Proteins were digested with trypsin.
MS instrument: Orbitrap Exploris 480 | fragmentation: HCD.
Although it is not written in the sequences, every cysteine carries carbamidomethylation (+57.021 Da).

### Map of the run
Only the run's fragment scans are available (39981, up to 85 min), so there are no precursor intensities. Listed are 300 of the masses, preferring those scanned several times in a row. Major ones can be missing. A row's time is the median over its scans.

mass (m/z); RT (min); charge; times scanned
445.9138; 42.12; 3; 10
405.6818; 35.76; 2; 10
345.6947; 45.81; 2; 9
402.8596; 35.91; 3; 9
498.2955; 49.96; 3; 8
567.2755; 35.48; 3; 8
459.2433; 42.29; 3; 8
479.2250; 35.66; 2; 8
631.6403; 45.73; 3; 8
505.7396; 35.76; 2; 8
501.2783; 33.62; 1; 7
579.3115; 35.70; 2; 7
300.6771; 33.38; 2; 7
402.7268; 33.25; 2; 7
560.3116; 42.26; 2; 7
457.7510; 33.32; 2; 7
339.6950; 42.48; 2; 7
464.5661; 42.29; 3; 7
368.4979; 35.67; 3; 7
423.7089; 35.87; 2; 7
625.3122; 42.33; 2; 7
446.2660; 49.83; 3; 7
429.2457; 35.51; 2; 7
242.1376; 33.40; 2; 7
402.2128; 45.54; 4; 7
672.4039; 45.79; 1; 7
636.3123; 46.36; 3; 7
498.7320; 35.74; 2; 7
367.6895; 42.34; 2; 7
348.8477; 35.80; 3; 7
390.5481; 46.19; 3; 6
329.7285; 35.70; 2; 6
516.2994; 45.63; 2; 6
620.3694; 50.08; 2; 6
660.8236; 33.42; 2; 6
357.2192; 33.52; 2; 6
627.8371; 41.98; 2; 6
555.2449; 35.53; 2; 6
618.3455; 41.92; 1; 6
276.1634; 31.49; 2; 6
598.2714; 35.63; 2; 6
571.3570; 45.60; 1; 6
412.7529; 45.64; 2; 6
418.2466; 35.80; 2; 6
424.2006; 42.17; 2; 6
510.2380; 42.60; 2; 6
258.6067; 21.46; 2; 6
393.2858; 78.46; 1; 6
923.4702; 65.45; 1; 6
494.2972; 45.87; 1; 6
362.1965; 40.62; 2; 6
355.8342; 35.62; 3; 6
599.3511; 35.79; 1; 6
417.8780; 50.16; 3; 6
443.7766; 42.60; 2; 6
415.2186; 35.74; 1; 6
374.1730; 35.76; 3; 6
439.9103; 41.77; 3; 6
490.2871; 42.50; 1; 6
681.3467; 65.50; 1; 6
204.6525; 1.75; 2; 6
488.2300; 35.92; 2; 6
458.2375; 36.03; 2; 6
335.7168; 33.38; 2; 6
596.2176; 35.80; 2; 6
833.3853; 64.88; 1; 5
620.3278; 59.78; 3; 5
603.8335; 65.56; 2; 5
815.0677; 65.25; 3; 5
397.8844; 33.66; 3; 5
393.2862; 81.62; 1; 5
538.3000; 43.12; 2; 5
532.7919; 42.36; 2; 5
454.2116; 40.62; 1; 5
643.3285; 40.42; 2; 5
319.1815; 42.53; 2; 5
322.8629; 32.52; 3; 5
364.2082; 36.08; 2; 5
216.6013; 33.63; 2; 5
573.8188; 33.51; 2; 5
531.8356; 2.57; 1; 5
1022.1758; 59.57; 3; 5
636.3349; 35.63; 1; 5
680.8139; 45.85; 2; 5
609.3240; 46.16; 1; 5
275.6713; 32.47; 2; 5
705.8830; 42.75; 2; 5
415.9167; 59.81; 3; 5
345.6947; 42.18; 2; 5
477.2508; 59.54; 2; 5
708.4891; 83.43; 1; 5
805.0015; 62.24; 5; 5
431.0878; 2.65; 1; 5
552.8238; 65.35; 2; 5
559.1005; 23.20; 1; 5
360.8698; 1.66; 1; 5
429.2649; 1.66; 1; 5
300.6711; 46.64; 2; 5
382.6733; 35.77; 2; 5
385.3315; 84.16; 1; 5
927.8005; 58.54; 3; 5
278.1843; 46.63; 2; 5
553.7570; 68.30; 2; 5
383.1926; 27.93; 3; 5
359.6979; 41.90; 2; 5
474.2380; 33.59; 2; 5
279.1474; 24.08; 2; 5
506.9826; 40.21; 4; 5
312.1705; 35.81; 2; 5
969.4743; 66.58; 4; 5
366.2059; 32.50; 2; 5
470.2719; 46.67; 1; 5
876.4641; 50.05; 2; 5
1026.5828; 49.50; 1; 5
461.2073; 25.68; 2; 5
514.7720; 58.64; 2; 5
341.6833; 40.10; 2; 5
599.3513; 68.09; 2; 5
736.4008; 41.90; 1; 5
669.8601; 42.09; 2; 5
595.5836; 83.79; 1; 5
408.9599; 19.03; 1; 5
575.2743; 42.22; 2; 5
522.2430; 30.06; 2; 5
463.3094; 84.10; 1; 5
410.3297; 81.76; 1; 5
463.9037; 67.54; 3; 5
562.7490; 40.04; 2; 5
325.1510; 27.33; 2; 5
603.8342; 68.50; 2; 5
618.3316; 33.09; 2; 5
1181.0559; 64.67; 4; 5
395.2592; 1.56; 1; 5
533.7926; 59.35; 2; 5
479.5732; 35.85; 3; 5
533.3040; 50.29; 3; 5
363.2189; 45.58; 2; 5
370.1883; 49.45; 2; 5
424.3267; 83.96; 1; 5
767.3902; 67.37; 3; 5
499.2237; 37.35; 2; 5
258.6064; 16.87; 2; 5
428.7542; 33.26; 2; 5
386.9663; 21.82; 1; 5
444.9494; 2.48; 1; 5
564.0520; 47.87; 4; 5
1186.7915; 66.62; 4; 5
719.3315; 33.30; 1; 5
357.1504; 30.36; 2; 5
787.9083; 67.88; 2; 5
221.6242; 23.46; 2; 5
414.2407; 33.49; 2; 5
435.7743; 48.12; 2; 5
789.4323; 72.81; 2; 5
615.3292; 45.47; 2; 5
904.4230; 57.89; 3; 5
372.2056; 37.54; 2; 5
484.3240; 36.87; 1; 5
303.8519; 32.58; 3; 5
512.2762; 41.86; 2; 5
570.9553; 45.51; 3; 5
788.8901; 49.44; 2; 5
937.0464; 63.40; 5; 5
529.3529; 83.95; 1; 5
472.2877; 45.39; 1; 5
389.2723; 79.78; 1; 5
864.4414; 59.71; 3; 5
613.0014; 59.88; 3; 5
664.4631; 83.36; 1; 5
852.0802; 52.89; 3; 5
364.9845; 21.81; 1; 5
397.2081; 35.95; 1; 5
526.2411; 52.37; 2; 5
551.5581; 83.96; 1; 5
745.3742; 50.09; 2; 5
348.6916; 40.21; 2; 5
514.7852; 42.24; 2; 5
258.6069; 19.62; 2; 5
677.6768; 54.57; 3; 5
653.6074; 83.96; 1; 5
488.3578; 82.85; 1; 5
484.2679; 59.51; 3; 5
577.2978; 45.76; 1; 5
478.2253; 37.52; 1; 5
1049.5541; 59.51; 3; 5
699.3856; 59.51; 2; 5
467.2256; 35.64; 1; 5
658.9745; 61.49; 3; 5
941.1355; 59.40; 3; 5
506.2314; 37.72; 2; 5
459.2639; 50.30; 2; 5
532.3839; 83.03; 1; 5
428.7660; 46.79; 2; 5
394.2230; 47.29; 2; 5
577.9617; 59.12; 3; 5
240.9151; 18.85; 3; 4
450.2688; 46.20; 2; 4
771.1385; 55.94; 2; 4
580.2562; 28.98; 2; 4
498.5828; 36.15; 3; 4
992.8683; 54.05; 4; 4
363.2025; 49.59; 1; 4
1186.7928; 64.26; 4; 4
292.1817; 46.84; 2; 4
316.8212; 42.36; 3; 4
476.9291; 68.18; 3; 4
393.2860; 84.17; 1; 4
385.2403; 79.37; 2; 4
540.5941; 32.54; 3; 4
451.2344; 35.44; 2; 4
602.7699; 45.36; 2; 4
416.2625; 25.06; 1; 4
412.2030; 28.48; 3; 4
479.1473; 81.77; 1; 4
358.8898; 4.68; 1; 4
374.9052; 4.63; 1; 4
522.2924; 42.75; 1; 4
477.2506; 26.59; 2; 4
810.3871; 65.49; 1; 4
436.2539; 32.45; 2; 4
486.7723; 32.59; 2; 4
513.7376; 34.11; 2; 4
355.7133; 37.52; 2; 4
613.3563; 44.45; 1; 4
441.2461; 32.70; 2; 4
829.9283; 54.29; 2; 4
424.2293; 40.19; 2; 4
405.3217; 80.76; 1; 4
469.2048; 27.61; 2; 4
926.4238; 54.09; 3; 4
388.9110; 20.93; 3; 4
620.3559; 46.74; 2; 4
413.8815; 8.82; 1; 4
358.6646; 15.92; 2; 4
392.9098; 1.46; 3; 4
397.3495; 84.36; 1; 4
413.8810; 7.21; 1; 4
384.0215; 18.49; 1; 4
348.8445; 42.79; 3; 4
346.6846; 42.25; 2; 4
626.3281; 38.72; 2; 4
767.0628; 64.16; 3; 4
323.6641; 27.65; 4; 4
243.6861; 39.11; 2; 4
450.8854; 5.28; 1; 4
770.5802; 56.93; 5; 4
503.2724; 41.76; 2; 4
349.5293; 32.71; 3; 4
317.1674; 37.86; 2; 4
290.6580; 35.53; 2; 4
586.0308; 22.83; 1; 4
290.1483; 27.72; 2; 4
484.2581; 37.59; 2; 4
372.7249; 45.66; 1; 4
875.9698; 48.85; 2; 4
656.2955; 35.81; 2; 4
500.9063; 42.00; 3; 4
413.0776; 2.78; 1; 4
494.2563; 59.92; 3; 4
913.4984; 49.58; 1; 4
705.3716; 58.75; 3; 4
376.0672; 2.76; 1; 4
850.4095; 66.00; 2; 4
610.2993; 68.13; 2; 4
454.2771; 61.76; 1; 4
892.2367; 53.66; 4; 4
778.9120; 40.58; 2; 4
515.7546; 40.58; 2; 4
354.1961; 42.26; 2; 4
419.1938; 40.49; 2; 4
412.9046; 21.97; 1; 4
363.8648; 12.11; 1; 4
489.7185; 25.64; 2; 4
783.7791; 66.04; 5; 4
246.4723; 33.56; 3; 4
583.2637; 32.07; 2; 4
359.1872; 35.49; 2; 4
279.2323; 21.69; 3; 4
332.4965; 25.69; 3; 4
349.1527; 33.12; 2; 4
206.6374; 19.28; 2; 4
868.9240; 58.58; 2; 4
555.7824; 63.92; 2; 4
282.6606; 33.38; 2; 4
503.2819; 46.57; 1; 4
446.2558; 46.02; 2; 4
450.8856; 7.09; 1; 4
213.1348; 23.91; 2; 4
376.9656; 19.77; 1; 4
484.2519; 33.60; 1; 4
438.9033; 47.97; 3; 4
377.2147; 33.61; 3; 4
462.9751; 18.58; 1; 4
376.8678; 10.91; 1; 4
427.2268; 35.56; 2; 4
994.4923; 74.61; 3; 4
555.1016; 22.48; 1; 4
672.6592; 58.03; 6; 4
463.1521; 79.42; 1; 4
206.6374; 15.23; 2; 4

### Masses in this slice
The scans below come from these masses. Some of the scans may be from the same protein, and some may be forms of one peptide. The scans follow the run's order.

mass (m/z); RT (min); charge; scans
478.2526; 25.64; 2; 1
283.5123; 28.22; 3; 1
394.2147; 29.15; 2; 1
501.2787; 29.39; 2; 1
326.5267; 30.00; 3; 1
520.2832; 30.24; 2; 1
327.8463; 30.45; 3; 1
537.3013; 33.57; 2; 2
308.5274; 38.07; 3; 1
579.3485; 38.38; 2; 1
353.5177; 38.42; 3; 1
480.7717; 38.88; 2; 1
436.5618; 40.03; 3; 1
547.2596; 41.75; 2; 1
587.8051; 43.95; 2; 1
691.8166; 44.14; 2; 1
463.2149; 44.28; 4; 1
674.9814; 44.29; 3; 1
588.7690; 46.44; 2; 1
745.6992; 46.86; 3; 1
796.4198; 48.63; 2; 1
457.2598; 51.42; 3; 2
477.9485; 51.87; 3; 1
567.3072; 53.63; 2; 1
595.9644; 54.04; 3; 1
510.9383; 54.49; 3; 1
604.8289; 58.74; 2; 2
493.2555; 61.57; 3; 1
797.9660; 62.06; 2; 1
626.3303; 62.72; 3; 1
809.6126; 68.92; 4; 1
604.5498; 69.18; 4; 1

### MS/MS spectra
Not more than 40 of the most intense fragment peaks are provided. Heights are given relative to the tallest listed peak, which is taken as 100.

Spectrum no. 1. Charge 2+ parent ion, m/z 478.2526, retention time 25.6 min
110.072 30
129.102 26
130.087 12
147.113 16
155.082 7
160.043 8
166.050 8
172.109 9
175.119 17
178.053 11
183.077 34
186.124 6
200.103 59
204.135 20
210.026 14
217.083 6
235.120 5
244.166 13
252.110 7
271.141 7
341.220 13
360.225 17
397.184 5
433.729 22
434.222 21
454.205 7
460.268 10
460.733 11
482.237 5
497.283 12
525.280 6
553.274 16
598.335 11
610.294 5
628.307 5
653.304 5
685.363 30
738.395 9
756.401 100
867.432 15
Best candidate: AQASTHGVGK
Confidence: 0.99
Alternatives: nothing close
Peak annotations: 147.113 is y1; 204.135 is y2; 360.225 is y4; 497.283 is y5; 598.335 is y6; 685.363 is y7; 756.401 is y8; 200.103 is b2; 271.141 is b3; 653.304 is b7; 129.102 is y1-H2O; 130.087 is y1-NH3; 186.124 is y2-H2O; 738.395 is y8-H2O; 867.432 is y9-NH3; 433.729 is y9-H2O++; 434.222 is y9-NH3++; 183.077 is b2-NH3; 172.109 is a2; 397.184 is internal ASTH; 110.072 is imm H

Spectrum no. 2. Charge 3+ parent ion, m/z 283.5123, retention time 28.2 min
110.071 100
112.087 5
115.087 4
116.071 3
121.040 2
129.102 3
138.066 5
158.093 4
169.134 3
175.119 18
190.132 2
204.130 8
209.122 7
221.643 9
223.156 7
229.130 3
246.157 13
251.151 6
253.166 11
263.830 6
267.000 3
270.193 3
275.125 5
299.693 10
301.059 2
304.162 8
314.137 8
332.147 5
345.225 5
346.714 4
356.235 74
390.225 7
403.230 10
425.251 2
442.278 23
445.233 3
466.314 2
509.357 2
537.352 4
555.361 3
Best candidate: HLRPVAR
Confidence: 0.99
Alternatives: nothing close
Peak annotations: 175.119 is y1; 246.157 is y2; 345.225 is y3; 442.278 is y4; 221.643 is y4++; 299.693 is y5++; 356.235 is y6++; 251.151 is b2; 204.130 is b3++; 158.093 is y1-NH3; 229.130 is y2-NH3; 425.251 is y4-NH3; 390.225 is b3-NH3; 223.156 is a2; 270.193 is internal LR; 466.314 is internal LRPV; 110.071 is imm H; 112.087 is imm R-NH3

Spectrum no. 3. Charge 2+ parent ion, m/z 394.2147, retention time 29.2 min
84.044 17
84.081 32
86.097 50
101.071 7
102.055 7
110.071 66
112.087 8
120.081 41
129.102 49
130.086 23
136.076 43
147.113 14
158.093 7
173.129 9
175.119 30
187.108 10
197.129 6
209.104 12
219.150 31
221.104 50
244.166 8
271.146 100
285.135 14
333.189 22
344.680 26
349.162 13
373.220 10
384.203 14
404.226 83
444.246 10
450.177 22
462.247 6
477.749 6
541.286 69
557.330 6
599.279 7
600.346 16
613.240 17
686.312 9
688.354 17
Best candidate: VFHAGTR
Confidence: 0.99
Alternatives: nothing close
Peak annotations: 175.119 is y1; 333.189 is y3; 404.226 is y4; 541.286 is y5; 271.146 is y5++; 688.354 is y6; 344.680 is y6++; 384.203 is b3; 158.093 is y1-NH3; 219.150 is a2; 209.104 is internal HA; 285.135 is internal FH; 110.071 is imm H; 112.087 is imm R-NH3; 120.081 is imm F

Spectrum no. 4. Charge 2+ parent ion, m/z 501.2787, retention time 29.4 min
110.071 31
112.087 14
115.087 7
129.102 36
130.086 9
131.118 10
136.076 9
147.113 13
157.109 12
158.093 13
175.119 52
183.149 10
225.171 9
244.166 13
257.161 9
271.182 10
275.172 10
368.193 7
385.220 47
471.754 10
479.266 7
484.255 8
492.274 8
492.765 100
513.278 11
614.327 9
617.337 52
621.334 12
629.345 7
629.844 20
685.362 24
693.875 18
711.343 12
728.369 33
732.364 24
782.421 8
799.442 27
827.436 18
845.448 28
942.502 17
Best candidate: RIN(deam)QTNVR
Confidence: 0.99
Alternatives: nothing close
Peak annotations: 175.119 is y1; 617.337 is y5; 732.364 is y6; 845.448 is y7; 385.220 is b3; 513.278 is b4; 614.327 is b5; 728.369 is b6; 827.436 is b7; 157.109 is y1-H2O; 158.093 is y1-NH3; 257.161 is y2-NH3; 368.193 is b3-NH3; 711.343 is b6-NH3; 799.442 is a7; 492.274 is prec-H2O++; 492.765 is prec-NH3++; 112.087 is imm R-NH3

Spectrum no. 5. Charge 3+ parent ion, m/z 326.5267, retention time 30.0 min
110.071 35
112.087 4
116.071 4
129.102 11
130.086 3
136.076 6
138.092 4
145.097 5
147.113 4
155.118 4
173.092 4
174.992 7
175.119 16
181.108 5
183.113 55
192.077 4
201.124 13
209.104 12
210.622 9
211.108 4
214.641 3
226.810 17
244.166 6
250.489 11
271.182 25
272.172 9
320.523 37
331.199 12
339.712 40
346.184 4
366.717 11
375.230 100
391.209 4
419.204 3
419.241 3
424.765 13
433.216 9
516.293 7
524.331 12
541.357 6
Best candidate: EVAHLRPR
Confidence: 0.99
Alternatives: nothing close
Peak annotations: 175.119 is y1; 272.172 is y2; 214.641 is y3++; 541.357 is y4; 271.182 is y4++; 339.712 is y5++; 226.810 is y5+++; 375.230 is y6++; 250.489 is y6+++; 424.765 is y7++; 524.331 is y4-NH3; 331.199 is y5-NH3++; 366.717 is y6-NH3++; 211.108 is b2-H2O; 419.204 is b4-H2O; 201.124 is a2; 320.523 is prec-H2O+++; 181.108 is internal AH-CO; 209.104 is internal AH; 110.071 is imm H; 112.087 is imm R-NH3

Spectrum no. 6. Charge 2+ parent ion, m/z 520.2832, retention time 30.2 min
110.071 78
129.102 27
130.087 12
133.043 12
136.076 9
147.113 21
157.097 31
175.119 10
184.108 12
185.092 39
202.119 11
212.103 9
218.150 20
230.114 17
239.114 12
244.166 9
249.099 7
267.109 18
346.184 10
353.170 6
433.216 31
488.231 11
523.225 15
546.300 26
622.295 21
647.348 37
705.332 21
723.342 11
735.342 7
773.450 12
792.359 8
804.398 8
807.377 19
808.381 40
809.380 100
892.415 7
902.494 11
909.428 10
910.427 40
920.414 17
Best candidate: HENAAVTVAK
Confidence: 0.90
Alternatives: nothing close
Peak annotations: 147.113 is y1; 218.150 is y2; 773.450 is y8; 902.494 is y9; 267.109 is b2; 523.225 is b5; 622.295 is b6; 723.342 is b7; 129.102 is y1-H2O; 130.087 is y1-NH3; 249.099 is b2-H2O; 705.332 is b7-H2O; 353.170 is b7-H2O++; 804.398 is b8-H2O; 239.114 is a2; 110.071 is imm H

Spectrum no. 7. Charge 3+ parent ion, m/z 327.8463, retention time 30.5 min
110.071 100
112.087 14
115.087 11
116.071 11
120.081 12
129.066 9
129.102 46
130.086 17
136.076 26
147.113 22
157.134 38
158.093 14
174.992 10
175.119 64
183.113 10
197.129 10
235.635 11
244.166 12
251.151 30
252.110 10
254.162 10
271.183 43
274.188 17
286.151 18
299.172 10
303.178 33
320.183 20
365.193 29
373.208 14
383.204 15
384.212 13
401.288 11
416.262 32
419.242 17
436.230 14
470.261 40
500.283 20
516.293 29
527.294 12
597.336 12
Best candidate: GANSNHIIR
Confidence: 0.85
Alternatives: other (prob. 0.15)
Peak annotations: 175.119 is y1; 401.288 is y3; 129.066 is b2; 158.093 is y1-NH3; 365.193 is internal NHI; 110.071 is imm H; 112.087 is imm R-NH3

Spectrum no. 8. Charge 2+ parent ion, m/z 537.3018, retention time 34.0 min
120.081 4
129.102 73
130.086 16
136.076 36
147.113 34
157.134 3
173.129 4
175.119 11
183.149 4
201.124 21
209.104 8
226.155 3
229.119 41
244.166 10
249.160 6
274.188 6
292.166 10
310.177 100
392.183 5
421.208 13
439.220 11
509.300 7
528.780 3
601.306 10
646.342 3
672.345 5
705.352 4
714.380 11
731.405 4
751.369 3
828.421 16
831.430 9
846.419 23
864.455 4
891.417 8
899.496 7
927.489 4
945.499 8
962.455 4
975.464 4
Best candidate: not identified

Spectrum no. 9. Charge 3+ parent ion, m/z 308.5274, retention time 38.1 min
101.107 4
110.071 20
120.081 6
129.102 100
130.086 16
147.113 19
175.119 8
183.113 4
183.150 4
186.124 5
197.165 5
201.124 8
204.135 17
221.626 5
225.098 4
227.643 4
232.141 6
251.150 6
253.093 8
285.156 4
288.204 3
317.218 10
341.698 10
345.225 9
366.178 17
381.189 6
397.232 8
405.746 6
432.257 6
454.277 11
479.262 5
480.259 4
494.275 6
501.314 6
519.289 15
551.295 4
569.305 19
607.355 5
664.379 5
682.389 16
Best candidate: LKLDHLGK
Confidence: 0.99
Alternatives: nothing close
Peak annotations: 147.113 is y1; 204.135 is y2; 317.218 is y3; 454.277 is y4; 227.643 is y4++; 569.305 is y5; 285.156 is y5++; 682.389 is y6; 341.698 is y6++; 405.746 is y7++; 607.355 is b5; 129.102 is y1-H2O; 130.086 is y1-NH3; 186.124 is y2-H2O; 551.295 is y5-H2O; 664.379 is y6-H2O; 397.232 is y7-NH3++; 225.098 is internal DH-CO; 251.150 is internal HL; 253.093 is internal DH; 366.178 is internal LDH; 479.262 is internal LDHL; 494.275 is internal KLDH; 101.107 is imm K; 110.071 is imm H

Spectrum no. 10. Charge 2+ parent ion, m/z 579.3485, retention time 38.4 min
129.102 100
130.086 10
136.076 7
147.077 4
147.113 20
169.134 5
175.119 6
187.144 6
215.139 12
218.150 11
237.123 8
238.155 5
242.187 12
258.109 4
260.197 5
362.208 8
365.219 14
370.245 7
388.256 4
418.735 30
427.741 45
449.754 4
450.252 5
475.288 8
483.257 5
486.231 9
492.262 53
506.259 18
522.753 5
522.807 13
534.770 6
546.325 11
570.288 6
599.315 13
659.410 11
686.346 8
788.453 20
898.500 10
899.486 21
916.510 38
Best candidate: LKQELASGALK
Confidence: 0.99
Alternatives: nothing close
Peak annotations: 147.113 is y1; 260.197 is y2; 388.256 is y4; 475.288 is y5; 546.325 is y6; 659.410 is y7; 788.453 is y8; 916.510 is y9; 522.807 is y10++; 242.187 is b2; 370.245 is b3; 898.500 is b9; 449.754 is b9++; 129.102 is y1-H2O; 130.086 is y1-NH3; 899.486 is y9-NH3

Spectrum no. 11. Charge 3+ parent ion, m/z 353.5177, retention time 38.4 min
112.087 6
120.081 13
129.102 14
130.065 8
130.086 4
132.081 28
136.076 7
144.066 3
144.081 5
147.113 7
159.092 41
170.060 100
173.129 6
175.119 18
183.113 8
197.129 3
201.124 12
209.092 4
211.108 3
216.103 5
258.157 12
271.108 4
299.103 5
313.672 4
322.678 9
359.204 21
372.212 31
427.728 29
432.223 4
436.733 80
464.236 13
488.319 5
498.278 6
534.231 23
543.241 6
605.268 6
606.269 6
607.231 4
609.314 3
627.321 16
Best candidate: WEVERPSR
Confidence: 0.99
Alternatives: nothing close
Peak annotations: 175.119 is y1; 359.204 is y3; 258.157 is y4++; 322.678 is y5++; 372.212 is y6++; 436.733 is y7++; 498.278 is y4-NH3; 627.321 is y5-NH3; 313.672 is y5-H2O++; 427.728 is y7-H2O++; 112.087 is imm R-NH3; 159.092 is imm W

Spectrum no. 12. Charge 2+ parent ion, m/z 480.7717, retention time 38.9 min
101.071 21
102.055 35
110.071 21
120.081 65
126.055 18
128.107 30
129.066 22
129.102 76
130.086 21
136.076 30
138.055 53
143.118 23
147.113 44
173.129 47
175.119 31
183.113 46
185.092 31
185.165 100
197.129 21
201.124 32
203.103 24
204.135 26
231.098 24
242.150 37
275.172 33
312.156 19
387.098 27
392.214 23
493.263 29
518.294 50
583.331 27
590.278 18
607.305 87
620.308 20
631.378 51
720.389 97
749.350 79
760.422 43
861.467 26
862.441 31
Best candidate: VTELGSVAGK
Confidence: 0.99
Alternatives: nothing close
Peak annotations: 147.113 is y1; 204.135 is y2; 275.172 is y3; 518.294 is y6; 631.378 is y7; 760.422 is y8; 861.467 is y9; 201.124 is b2; 129.102 is y1-H2O; 130.086 is y1-NH3; 183.113 is b2-H2O; 312.156 is b3-H2O; 173.129 is a2; 102.055 is imm E

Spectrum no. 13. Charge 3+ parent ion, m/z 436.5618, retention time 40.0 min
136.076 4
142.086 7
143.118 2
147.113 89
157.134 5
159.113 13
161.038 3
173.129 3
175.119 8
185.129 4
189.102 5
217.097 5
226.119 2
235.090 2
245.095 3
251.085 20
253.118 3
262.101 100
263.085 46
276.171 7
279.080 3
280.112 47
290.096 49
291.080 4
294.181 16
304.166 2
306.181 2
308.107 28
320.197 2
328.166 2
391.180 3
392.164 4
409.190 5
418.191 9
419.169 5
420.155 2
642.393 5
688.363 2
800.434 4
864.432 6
Best candidate: VTDKPSLLM(ox)CK
Confidence: 0.60
Alternatives: other (prob. 0.40)
Peak annotations: 147.113 is y1; 864.432 is y7; 800.434 is y7-CH4SO; 173.129 is a2

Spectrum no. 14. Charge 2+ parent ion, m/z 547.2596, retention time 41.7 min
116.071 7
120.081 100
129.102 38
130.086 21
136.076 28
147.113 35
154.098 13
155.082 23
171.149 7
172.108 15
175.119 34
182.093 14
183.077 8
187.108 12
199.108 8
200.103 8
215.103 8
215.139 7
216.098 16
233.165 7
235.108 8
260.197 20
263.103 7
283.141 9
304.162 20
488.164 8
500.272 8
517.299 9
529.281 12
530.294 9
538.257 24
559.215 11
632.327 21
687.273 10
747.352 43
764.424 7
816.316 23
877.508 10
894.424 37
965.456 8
Best candidate: QAFDDQELK
Confidence: 0.99
Alternatives: nothing close
Peak annotations: 147.113 is y1; 260.197 is y2; 517.299 is y4; 632.327 is y5; 747.352 is y6; 894.424 is y7; 965.456 is y8; 200.103 is b2; 129.102 is y1-H2O; 130.086 is y1-NH3; 500.272 is y4-NH3; 182.093 is b2-H2O; 183.077 is b2-NH3; 559.215 is b5-H2O; 687.273 is b6-H2O; 816.316 is b7-H2O; 172.108 is a2; 538.257 is prec-H2O++; 235.108 is internal FD-CO; 263.103 is internal FD; 488.164 is internal DDQE; 120.081 is imm F

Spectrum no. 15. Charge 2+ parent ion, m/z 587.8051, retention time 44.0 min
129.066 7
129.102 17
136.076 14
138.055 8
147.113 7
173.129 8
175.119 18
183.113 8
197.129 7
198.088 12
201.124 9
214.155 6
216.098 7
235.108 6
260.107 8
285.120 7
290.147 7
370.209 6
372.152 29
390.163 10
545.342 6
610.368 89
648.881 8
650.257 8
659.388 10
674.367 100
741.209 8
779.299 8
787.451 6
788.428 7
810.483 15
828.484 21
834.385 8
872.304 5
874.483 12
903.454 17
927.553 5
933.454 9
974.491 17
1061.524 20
Best candidate: LSEGDGAEKLR
Confidence: 0.85
Alternatives: other (prob. 0.15)
Peak annotations: 175.119 is y1; 545.342 is y4; 788.428 is y7; 974.491 is y9; 1061.524 is y10; 201.124 is b2; 183.113 is b2-H2O; 173.129 is a2

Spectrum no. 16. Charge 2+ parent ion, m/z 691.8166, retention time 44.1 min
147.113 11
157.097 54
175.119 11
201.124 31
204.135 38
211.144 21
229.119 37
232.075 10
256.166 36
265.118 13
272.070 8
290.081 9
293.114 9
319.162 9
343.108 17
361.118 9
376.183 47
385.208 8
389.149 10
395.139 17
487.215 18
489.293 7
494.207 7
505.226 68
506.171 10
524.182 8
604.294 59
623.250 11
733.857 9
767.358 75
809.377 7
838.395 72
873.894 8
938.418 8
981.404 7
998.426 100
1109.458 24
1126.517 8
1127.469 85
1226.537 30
Best candidate: GVVECAYVEGDGK
Confidence: 0.99
Alternatives: nothing close
Peak annotations: 147.113 is y1; 204.135 is y2; 319.162 is y3; 376.183 is y4; 505.226 is y5; 604.294 is y6; 767.358 is y7; 838.395 is y8; 998.426 is y9; 1127.469 is y10; 1226.537 is y11; 157.097 is b2; 256.166 is b3; 385.208 is b4; 487.215 is y5-H2O; 981.404 is y9-NH3; 1109.458 is y10-H2O; 201.124 is internal VE-CO; 229.119 is internal VE; 232.075 is internal CA; 272.070 is internal EC-H2O; 290.081 is internal EC; 343.108 is internal ECA-H2O; 361.118 is internal ECA; 389.149 is internal VEC; 395.139 is internal CAY; 494.207 is internal CAYV; 524.182 is internal ECAY

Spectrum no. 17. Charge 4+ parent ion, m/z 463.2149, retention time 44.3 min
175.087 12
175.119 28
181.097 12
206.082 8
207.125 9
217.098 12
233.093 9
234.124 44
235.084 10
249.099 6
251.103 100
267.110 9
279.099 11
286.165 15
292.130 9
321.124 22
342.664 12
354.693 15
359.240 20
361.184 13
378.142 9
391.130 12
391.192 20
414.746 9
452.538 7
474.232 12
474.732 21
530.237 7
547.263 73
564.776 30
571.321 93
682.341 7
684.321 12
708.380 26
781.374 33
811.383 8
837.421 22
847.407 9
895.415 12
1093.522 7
Best candidate: DYLNHNPTNPHWADR
Confidence: 0.99
Alternatives: nothing close
Peak annotations: 175.119 is y1; 361.184 is y3; 181.097 is y3++; 547.263 is y4; 684.321 is y5; 342.664 is y5++; 781.374 is y6; 391.192 is y6++; 895.415 is y7; 1093.522 is y9; 279.099 is b2; 530.237 is y4-NH3; 251.103 is a2
Looks chimeric with: NFYQEHPDLAR (3+), giving 359.240 is y3; 571.321 is y5; 708.380 is y6; 837.421 is y7

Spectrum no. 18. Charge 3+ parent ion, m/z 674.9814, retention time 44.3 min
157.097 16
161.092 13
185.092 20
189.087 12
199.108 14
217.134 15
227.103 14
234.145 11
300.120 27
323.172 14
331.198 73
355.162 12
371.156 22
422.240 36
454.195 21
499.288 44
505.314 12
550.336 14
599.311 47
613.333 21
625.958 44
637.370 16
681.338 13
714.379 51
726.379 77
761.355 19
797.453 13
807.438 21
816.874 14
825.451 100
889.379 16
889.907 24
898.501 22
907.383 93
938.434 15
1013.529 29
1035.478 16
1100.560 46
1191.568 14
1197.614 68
Best candidate: FPEQCGIGVKPCSEEGTK
Confidence: 0.90
Alternatives: nothing close
Peak annotations: 907.383 is y8; 454.195 is y8++; 1035.478 is y9; 1191.568 is y11; 681.338 is y13++; 761.355 is y14++; 889.907 is y16++; 938.434 is y17++; 625.958 is y17+++; 816.874 is y15-NH3++; 217.134 is a2; 355.162 is internal PEQ

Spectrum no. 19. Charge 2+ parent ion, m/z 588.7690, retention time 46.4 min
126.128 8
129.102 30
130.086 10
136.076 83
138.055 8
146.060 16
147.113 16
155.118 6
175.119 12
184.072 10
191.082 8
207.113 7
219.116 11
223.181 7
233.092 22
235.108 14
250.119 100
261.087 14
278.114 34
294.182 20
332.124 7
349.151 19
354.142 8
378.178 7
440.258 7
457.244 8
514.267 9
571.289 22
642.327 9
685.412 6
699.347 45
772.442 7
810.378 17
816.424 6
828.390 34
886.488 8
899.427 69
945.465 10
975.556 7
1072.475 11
Best candidate: NYAEGAGGYFK
Confidence: 0.99
Alternatives: nothing close
Peak annotations: 147.113 is y1; 294.182 is y2; 457.244 is y3; 514.267 is y4; 571.289 is y5; 642.327 is y6; 699.347 is y7; 828.390 is y8; 899.427 is y9; 278.114 is b2; 349.151 is b3; 129.102 is y1-H2O; 130.086 is y1-NH3; 810.378 is y8-H2O; 261.087 is b2-NH3; 332.124 is b3-NH3; 250.119 is a2; 207.113 is internal YA-CO; 235.108 is internal YA; 136.076 is imm Y

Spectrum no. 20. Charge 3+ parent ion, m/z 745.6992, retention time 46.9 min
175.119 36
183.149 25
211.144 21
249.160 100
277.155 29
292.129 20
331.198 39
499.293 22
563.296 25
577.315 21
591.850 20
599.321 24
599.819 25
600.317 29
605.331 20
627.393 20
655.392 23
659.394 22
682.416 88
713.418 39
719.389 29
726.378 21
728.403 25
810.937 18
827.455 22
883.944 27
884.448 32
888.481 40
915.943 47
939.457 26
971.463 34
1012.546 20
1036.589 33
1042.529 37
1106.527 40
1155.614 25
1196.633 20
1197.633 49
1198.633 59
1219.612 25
Best candidate: IYQSTTNAHINTGDGVGM(ox)ALR
Confidence: 0.90
Alternatives: nothing close
Peak annotations: 175.119 is y1; 563.296 is y5; 719.389 is y7; 1106.527 is y11; 1219.612 is y12; 915.943 is y18++; 277.155 is b2; 655.392 is y7-CH4SO; 1042.529 is y11-CH4SO; 1155.614 is y12-CH4SO; 883.944 is y18-CH4SO++; 971.463 is y19-NH3++; 249.160 is a2; 884.448 is y18-CH4SO++ iso1

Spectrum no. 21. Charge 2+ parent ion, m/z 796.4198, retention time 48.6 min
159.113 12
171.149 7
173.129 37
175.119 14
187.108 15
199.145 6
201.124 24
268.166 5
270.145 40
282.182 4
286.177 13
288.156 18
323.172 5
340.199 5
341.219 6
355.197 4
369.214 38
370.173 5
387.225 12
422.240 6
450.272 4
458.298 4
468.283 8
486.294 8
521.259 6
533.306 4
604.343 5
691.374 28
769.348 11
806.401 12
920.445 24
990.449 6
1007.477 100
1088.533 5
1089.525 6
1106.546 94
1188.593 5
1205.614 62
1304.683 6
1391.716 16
Best candidate: SISVVVSNDSATTGVR
Confidence: 0.99
Alternatives: nothing close
Peak annotations: 175.119 is y1; 533.306 is y5; 604.343 is y6; 691.374 is y7; 806.401 is y8; 920.445 is y9; 1007.477 is y10; 1106.546 is y11; 1205.614 is y12; 1304.683 is y13; 1391.716 is y14; 201.124 is b2; 288.156 is b3; 387.225 is b4; 486.294 is b5; 990.449 is y10-NH3; 1088.533 is y11-H2O; 1089.525 is y11-NH3; 1188.593 is y12-NH3; 270.145 is b3-H2O; 369.214 is b4-H2O; 468.283 is b5-H2O; 173.129 is a2; 458.298 is a5; 159.113 is internal SV-CO; 171.149 is internal VV-CO; 187.108 is internal SV; 199.145 is internal VV; 268.166 is internal SVV-H2O; 286.177 is internal SVV

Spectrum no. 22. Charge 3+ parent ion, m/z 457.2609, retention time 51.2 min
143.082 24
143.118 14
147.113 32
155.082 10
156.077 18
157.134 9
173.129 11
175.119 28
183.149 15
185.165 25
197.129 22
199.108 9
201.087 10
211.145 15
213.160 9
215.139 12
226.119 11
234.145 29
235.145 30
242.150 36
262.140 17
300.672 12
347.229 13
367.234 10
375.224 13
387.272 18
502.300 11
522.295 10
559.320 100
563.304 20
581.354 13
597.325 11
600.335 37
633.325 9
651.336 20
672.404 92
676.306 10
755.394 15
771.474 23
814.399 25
Best candidate: YKPLLGTSYISK
Confidence: 0.99
Alternatives: nothing close
Peak annotations: 147.113 is y1; 234.145 is y2; 347.229 is y3; 597.325 is y5; 755.394 is y7; 502.300 is b4; 672.404 is b6

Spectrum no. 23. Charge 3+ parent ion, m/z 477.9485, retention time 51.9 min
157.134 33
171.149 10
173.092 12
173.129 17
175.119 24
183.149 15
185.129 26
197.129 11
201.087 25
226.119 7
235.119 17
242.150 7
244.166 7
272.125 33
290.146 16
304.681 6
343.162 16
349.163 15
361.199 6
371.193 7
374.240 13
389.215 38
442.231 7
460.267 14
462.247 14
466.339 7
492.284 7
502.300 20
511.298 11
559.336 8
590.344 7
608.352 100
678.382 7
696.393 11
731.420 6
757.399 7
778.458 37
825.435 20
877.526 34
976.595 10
Best candidate: IAEAAVVGIPHNIK
Confidence: 0.99
Alternatives: nothing close
Peak annotations: 374.240 is y3; 511.298 is y4; 608.352 is y5; 304.681 is y5++; 778.458 is y7; 877.526 is y8; 976.595 is y9; 185.129 is b2; 157.134 is a2; 242.150 is internal AAV; 272.125 is internal AEA; 343.162 is internal AEAA; 349.163 is internal PHN; 371.193 is internal EAAV; 462.247 is internal IPHN

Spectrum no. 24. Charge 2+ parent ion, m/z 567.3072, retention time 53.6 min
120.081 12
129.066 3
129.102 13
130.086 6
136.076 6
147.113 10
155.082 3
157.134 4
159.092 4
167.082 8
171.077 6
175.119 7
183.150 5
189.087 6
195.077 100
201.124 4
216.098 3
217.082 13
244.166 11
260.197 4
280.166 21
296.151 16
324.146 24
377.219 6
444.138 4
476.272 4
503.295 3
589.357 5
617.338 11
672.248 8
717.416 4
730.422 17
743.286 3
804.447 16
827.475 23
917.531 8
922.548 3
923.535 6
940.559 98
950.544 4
Best candidate: TDLSQLSEIK
Confidence: 0.90
Alternatives: nothing close
Peak annotations: 147.113 is y1; 260.197 is y2; 476.272 is y4; 589.357 is y5; 717.416 is y6; 804.447 is y7; 917.531 is y8; 217.082 is b2; 129.102 is y1-H2O; 130.086 is y1-NH3; 189.087 is a2

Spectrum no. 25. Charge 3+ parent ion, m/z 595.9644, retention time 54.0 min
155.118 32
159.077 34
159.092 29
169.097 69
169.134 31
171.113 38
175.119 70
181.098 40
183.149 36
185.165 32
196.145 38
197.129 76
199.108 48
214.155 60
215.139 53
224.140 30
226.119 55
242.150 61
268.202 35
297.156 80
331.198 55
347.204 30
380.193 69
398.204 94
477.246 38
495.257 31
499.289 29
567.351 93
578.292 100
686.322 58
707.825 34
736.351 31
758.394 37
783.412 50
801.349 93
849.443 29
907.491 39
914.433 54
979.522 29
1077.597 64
Best candidate: QLIQFNQLDSHDTAR
Confidence: 0.90
Alternatives: nothing close
Peak annotations: 175.119 is y1; 347.204 is y3; 686.322 is y6; 801.349 is y7; 914.433 is y8; 242.150 is b2; 707.825 is y12-NH3++; 224.140 is b2-H2O; 214.155 is a2

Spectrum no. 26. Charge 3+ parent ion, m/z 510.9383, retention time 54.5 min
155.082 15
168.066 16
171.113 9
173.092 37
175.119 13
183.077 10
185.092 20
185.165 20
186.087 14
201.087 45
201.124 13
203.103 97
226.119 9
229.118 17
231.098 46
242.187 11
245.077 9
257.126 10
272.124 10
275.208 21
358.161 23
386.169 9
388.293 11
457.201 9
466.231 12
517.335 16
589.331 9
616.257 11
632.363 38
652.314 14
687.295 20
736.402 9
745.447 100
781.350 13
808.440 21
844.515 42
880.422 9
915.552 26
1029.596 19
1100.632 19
Best candidate: TEAEANAVLDELKK
Confidence: 0.99
Alternatives: nothing close
Peak annotations: 275.208 is y2; 388.293 is y3; 517.335 is y4; 632.363 is y5; 745.447 is y6; 844.515 is y7; 915.552 is y8; 1029.596 is y9; 1100.632 is y10; 231.098 is b2; 616.257 is b6; 687.295 is b7; 203.103 is a2; 171.113 is internal AV; 173.092 is internal EA-CO; 183.077 is internal EA-H2O; 186.087 is internal AN; 201.087 is internal EA; 201.124 is internal LD-CO; 229.118 is internal LD; 242.187 is internal LK; 245.077 is internal DE; 257.126 is internal ANA; 272.124 is internal AEA; 358.161 is internal LDE; 386.169 is internal AEAN

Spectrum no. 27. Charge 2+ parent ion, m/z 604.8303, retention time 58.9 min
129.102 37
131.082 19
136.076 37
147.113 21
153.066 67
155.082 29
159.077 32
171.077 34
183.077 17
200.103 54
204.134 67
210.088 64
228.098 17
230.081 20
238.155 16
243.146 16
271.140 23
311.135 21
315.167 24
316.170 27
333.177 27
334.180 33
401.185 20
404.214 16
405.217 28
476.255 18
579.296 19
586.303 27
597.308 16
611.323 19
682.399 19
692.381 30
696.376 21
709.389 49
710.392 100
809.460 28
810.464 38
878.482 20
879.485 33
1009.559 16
Best candidate: AQSVVDYLVSK
Confidence: 0.60
Alternatives: other (prob. 0.40)
Peak annotations: 147.113 is y1; 1009.559 is y9; 200.103 is b2; 129.102 is y1-H2O; 183.077 is b2-NH3; 136.076 is imm Y

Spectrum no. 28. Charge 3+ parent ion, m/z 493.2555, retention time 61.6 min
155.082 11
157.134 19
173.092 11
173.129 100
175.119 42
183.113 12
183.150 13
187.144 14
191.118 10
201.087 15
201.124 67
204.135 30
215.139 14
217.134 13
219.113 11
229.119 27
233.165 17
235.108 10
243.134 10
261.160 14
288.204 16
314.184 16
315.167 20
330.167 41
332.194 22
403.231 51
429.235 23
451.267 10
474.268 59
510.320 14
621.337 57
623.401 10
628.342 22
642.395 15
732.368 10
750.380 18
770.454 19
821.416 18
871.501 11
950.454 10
Best candidate: SLEVVEAEFAAQGK
Confidence: 0.99
Alternatives: nothing close
Peak annotations: 204.135 is y2; 332.194 is y3; 403.231 is y4; 474.268 is y5; 621.337 is y6; 750.380 is y7; 821.416 is y8; 950.454 is y9; 201.124 is b2; 330.167 is b3; 429.235 is b4; 314.184 is y3-H2O; 315.167 is y3-NH3; 732.368 is y7-H2O; 183.113 is b2-H2O; 173.129 is a2; 173.092 is internal EA-CO; 191.118 is internal FA-CO; 201.087 is internal EA; 215.139 is internal LE-CO; 219.113 is internal FA; 229.119 is internal EV; 243.134 is internal LE

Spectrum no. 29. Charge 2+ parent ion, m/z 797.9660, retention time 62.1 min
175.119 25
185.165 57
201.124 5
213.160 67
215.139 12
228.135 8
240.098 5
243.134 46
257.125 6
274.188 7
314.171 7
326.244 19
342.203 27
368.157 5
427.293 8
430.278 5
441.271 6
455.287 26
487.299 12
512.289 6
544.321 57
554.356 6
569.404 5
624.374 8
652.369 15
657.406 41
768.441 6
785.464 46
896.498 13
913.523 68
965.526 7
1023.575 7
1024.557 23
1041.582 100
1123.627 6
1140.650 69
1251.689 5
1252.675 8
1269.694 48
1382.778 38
Best candidate: LVLEVQQQLGGGVVR
Confidence: 0.99
Alternatives: nothing close
Peak annotations: 175.119 is y1; 274.188 is y2; 430.278 is y4; 487.299 is y5; 544.321 is y6; 657.406 is y7; 785.464 is y8; 913.523 is y9; 1041.582 is y10; 1140.650 is y11; 1269.694 is y12; 1382.778 is y13; 213.160 is b2; 326.244 is b3; 455.287 is b4; 554.356 is b5; 768.441 is y8-NH3; 896.498 is y9-NH3; 1024.557 is y10-NH3; 1123.627 is y11-NH3; 1251.689 is y12-H2O; 1252.675 is y12-NH3; 185.165 is a2; 427.293 is a4; 215.139 is internal LE-CO; 228.135 is internal VQ; 243.134 is internal LE; 257.125 is internal QQ; 342.203 is internal VLE; 441.271 is internal VLEV

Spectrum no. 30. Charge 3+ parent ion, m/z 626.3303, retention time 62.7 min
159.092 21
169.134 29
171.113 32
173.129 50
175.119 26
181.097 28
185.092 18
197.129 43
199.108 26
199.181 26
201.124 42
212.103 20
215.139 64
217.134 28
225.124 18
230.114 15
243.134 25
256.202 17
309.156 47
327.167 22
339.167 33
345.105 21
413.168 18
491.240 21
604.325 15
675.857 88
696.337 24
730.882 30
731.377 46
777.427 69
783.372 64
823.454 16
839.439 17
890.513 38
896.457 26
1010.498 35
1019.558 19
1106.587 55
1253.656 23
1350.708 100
Best candidate: LSPTQPFSELTFRPEK
Confidence: 0.90
Alternatives: nothing close
Peak annotations: 777.427 is y6; 890.513 is y7; 1019.558 is y8; 1106.587 is y9; 1253.656 is y10; 1350.708 is y11; 675.857 is y11++; 201.124 is b2; 730.882 is y12-H2O++; 731.377 is y12-NH3++; 173.129 is a2; 171.113 is internal PT-CO; 181.097 is internal PT-H2O; 185.092 is internal SP; 197.129 is internal LT-H2O; 199.108 is internal PT; 212.103 is internal TQ-H2O; 215.139 is internal LT; 225.124 is internal EL-H2O; 230.114 is internal TQ; 243.134 is internal EL; 309.156 is internal PTQ-H2O; 327.167 is internal PTQ

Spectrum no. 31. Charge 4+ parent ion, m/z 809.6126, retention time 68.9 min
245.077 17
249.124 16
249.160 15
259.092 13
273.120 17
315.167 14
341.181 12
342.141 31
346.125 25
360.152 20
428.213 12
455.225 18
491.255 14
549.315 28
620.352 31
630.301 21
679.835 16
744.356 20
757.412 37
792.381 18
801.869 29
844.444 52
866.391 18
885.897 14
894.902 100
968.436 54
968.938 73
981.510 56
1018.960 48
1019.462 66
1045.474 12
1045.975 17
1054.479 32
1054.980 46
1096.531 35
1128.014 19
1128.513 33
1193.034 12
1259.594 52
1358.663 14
Best candidate: SANSLYSEEFATFGEDEVYDHSHAGGFIR
Confidence: 0.99
Alternatives: nothing close
Peak annotations: 549.315 is y5; 620.352 is y6; 757.412 is y7; 844.444 is y8; 981.510 is y9; 491.255 is y9++; 1096.531 is y10; 1259.594 is y11; 630.301 is y11++; 1358.663 is y12; 679.835 is y12++; 744.356 is y13++; 801.869 is y14++; 866.391 is y15++; 894.902 is y16++; 968.436 is y17++; 1018.960 is y18++; 1054.479 is y19++; 1128.014 is y20++; 273.120 is b3; 360.152 is b4; 885.897 is y16-H2O++; 1045.474 is y19-H2O++; 1045.975 is y19-NH3++; 342.141 is b4-H2O; 455.225 is b5-H2O; 245.077 is internal ED; 249.124 is internal TF; 259.092 is internal EE; 315.167 is internal NSL; 346.125 is internal SEE; 968.938 is y17++ iso1; 1019.462 is y18++ iso1; 1054.980 is y19++ iso1; 1128.513 is y20++ iso1

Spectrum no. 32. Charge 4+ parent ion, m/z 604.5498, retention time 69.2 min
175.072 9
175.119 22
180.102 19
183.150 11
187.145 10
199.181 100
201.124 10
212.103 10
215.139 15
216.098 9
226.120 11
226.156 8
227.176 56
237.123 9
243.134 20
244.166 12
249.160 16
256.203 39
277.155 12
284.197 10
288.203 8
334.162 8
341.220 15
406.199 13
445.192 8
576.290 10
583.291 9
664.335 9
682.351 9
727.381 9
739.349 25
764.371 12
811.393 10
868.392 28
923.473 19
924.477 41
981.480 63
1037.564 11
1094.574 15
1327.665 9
Best candidate: IM(ox)WVLYEHPETHFEDLALR
Confidence: 0.60
Alternatives: other (prob. 0.40)
Peak annotations: 175.119 is y1; 288.203 is y2; 1327.665 is y11; 664.335 is y11++

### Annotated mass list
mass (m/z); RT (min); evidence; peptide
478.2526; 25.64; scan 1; AQASTHGVGK
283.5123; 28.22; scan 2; HLRPVAR
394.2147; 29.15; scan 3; VFHAGTR
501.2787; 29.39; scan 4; RIN(deam)QTNVR
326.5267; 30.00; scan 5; EVAHLRPR
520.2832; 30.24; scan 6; HENAAVTVAK
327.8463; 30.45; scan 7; GANSNHIIR
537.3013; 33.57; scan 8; no label
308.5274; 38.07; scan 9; LKLDHLGK
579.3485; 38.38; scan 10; LKQELASGALK
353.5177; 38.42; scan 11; WEVERPSR
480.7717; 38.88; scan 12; VTELGSVAGK
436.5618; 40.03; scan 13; VTDKPSLLM(ox)CK (uncertain)
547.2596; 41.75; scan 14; QAFDDQELK
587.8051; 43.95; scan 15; LSEGDGAEKLR
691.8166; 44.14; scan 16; GVVECAYVEGDGK
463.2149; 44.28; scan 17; DYLNHNPTNPHWADR
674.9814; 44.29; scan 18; FPEQCGIGVKPCSEEGTK
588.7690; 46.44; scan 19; NYAEGAGGYFK
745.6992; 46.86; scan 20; IYQSTTNAHINTGDGVGM(ox)ALR
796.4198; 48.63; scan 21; SISVVVSNDSATTGVR
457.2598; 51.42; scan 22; YKPLLGTSYISK
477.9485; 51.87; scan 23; IAEAAVVGIPHNIK
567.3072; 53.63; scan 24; TDLSQLSEIK
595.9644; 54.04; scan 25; QLIQFNQLDSHDTAR
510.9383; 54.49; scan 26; TEAEANAVLDELKK
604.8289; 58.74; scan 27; AQSVVDYLVSK (uncertain)
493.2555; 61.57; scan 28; SLEVVEAEFAAQGK
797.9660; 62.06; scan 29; LVLEVQQQLGGGVVR
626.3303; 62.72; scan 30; LSPTQPFSELTFRPEK
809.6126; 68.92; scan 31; SANSLYSEEFATFGEDEVYDHSHAGGFIR
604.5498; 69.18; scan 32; IM(ox)WVLYEHPETHFEDLALR (uncertain)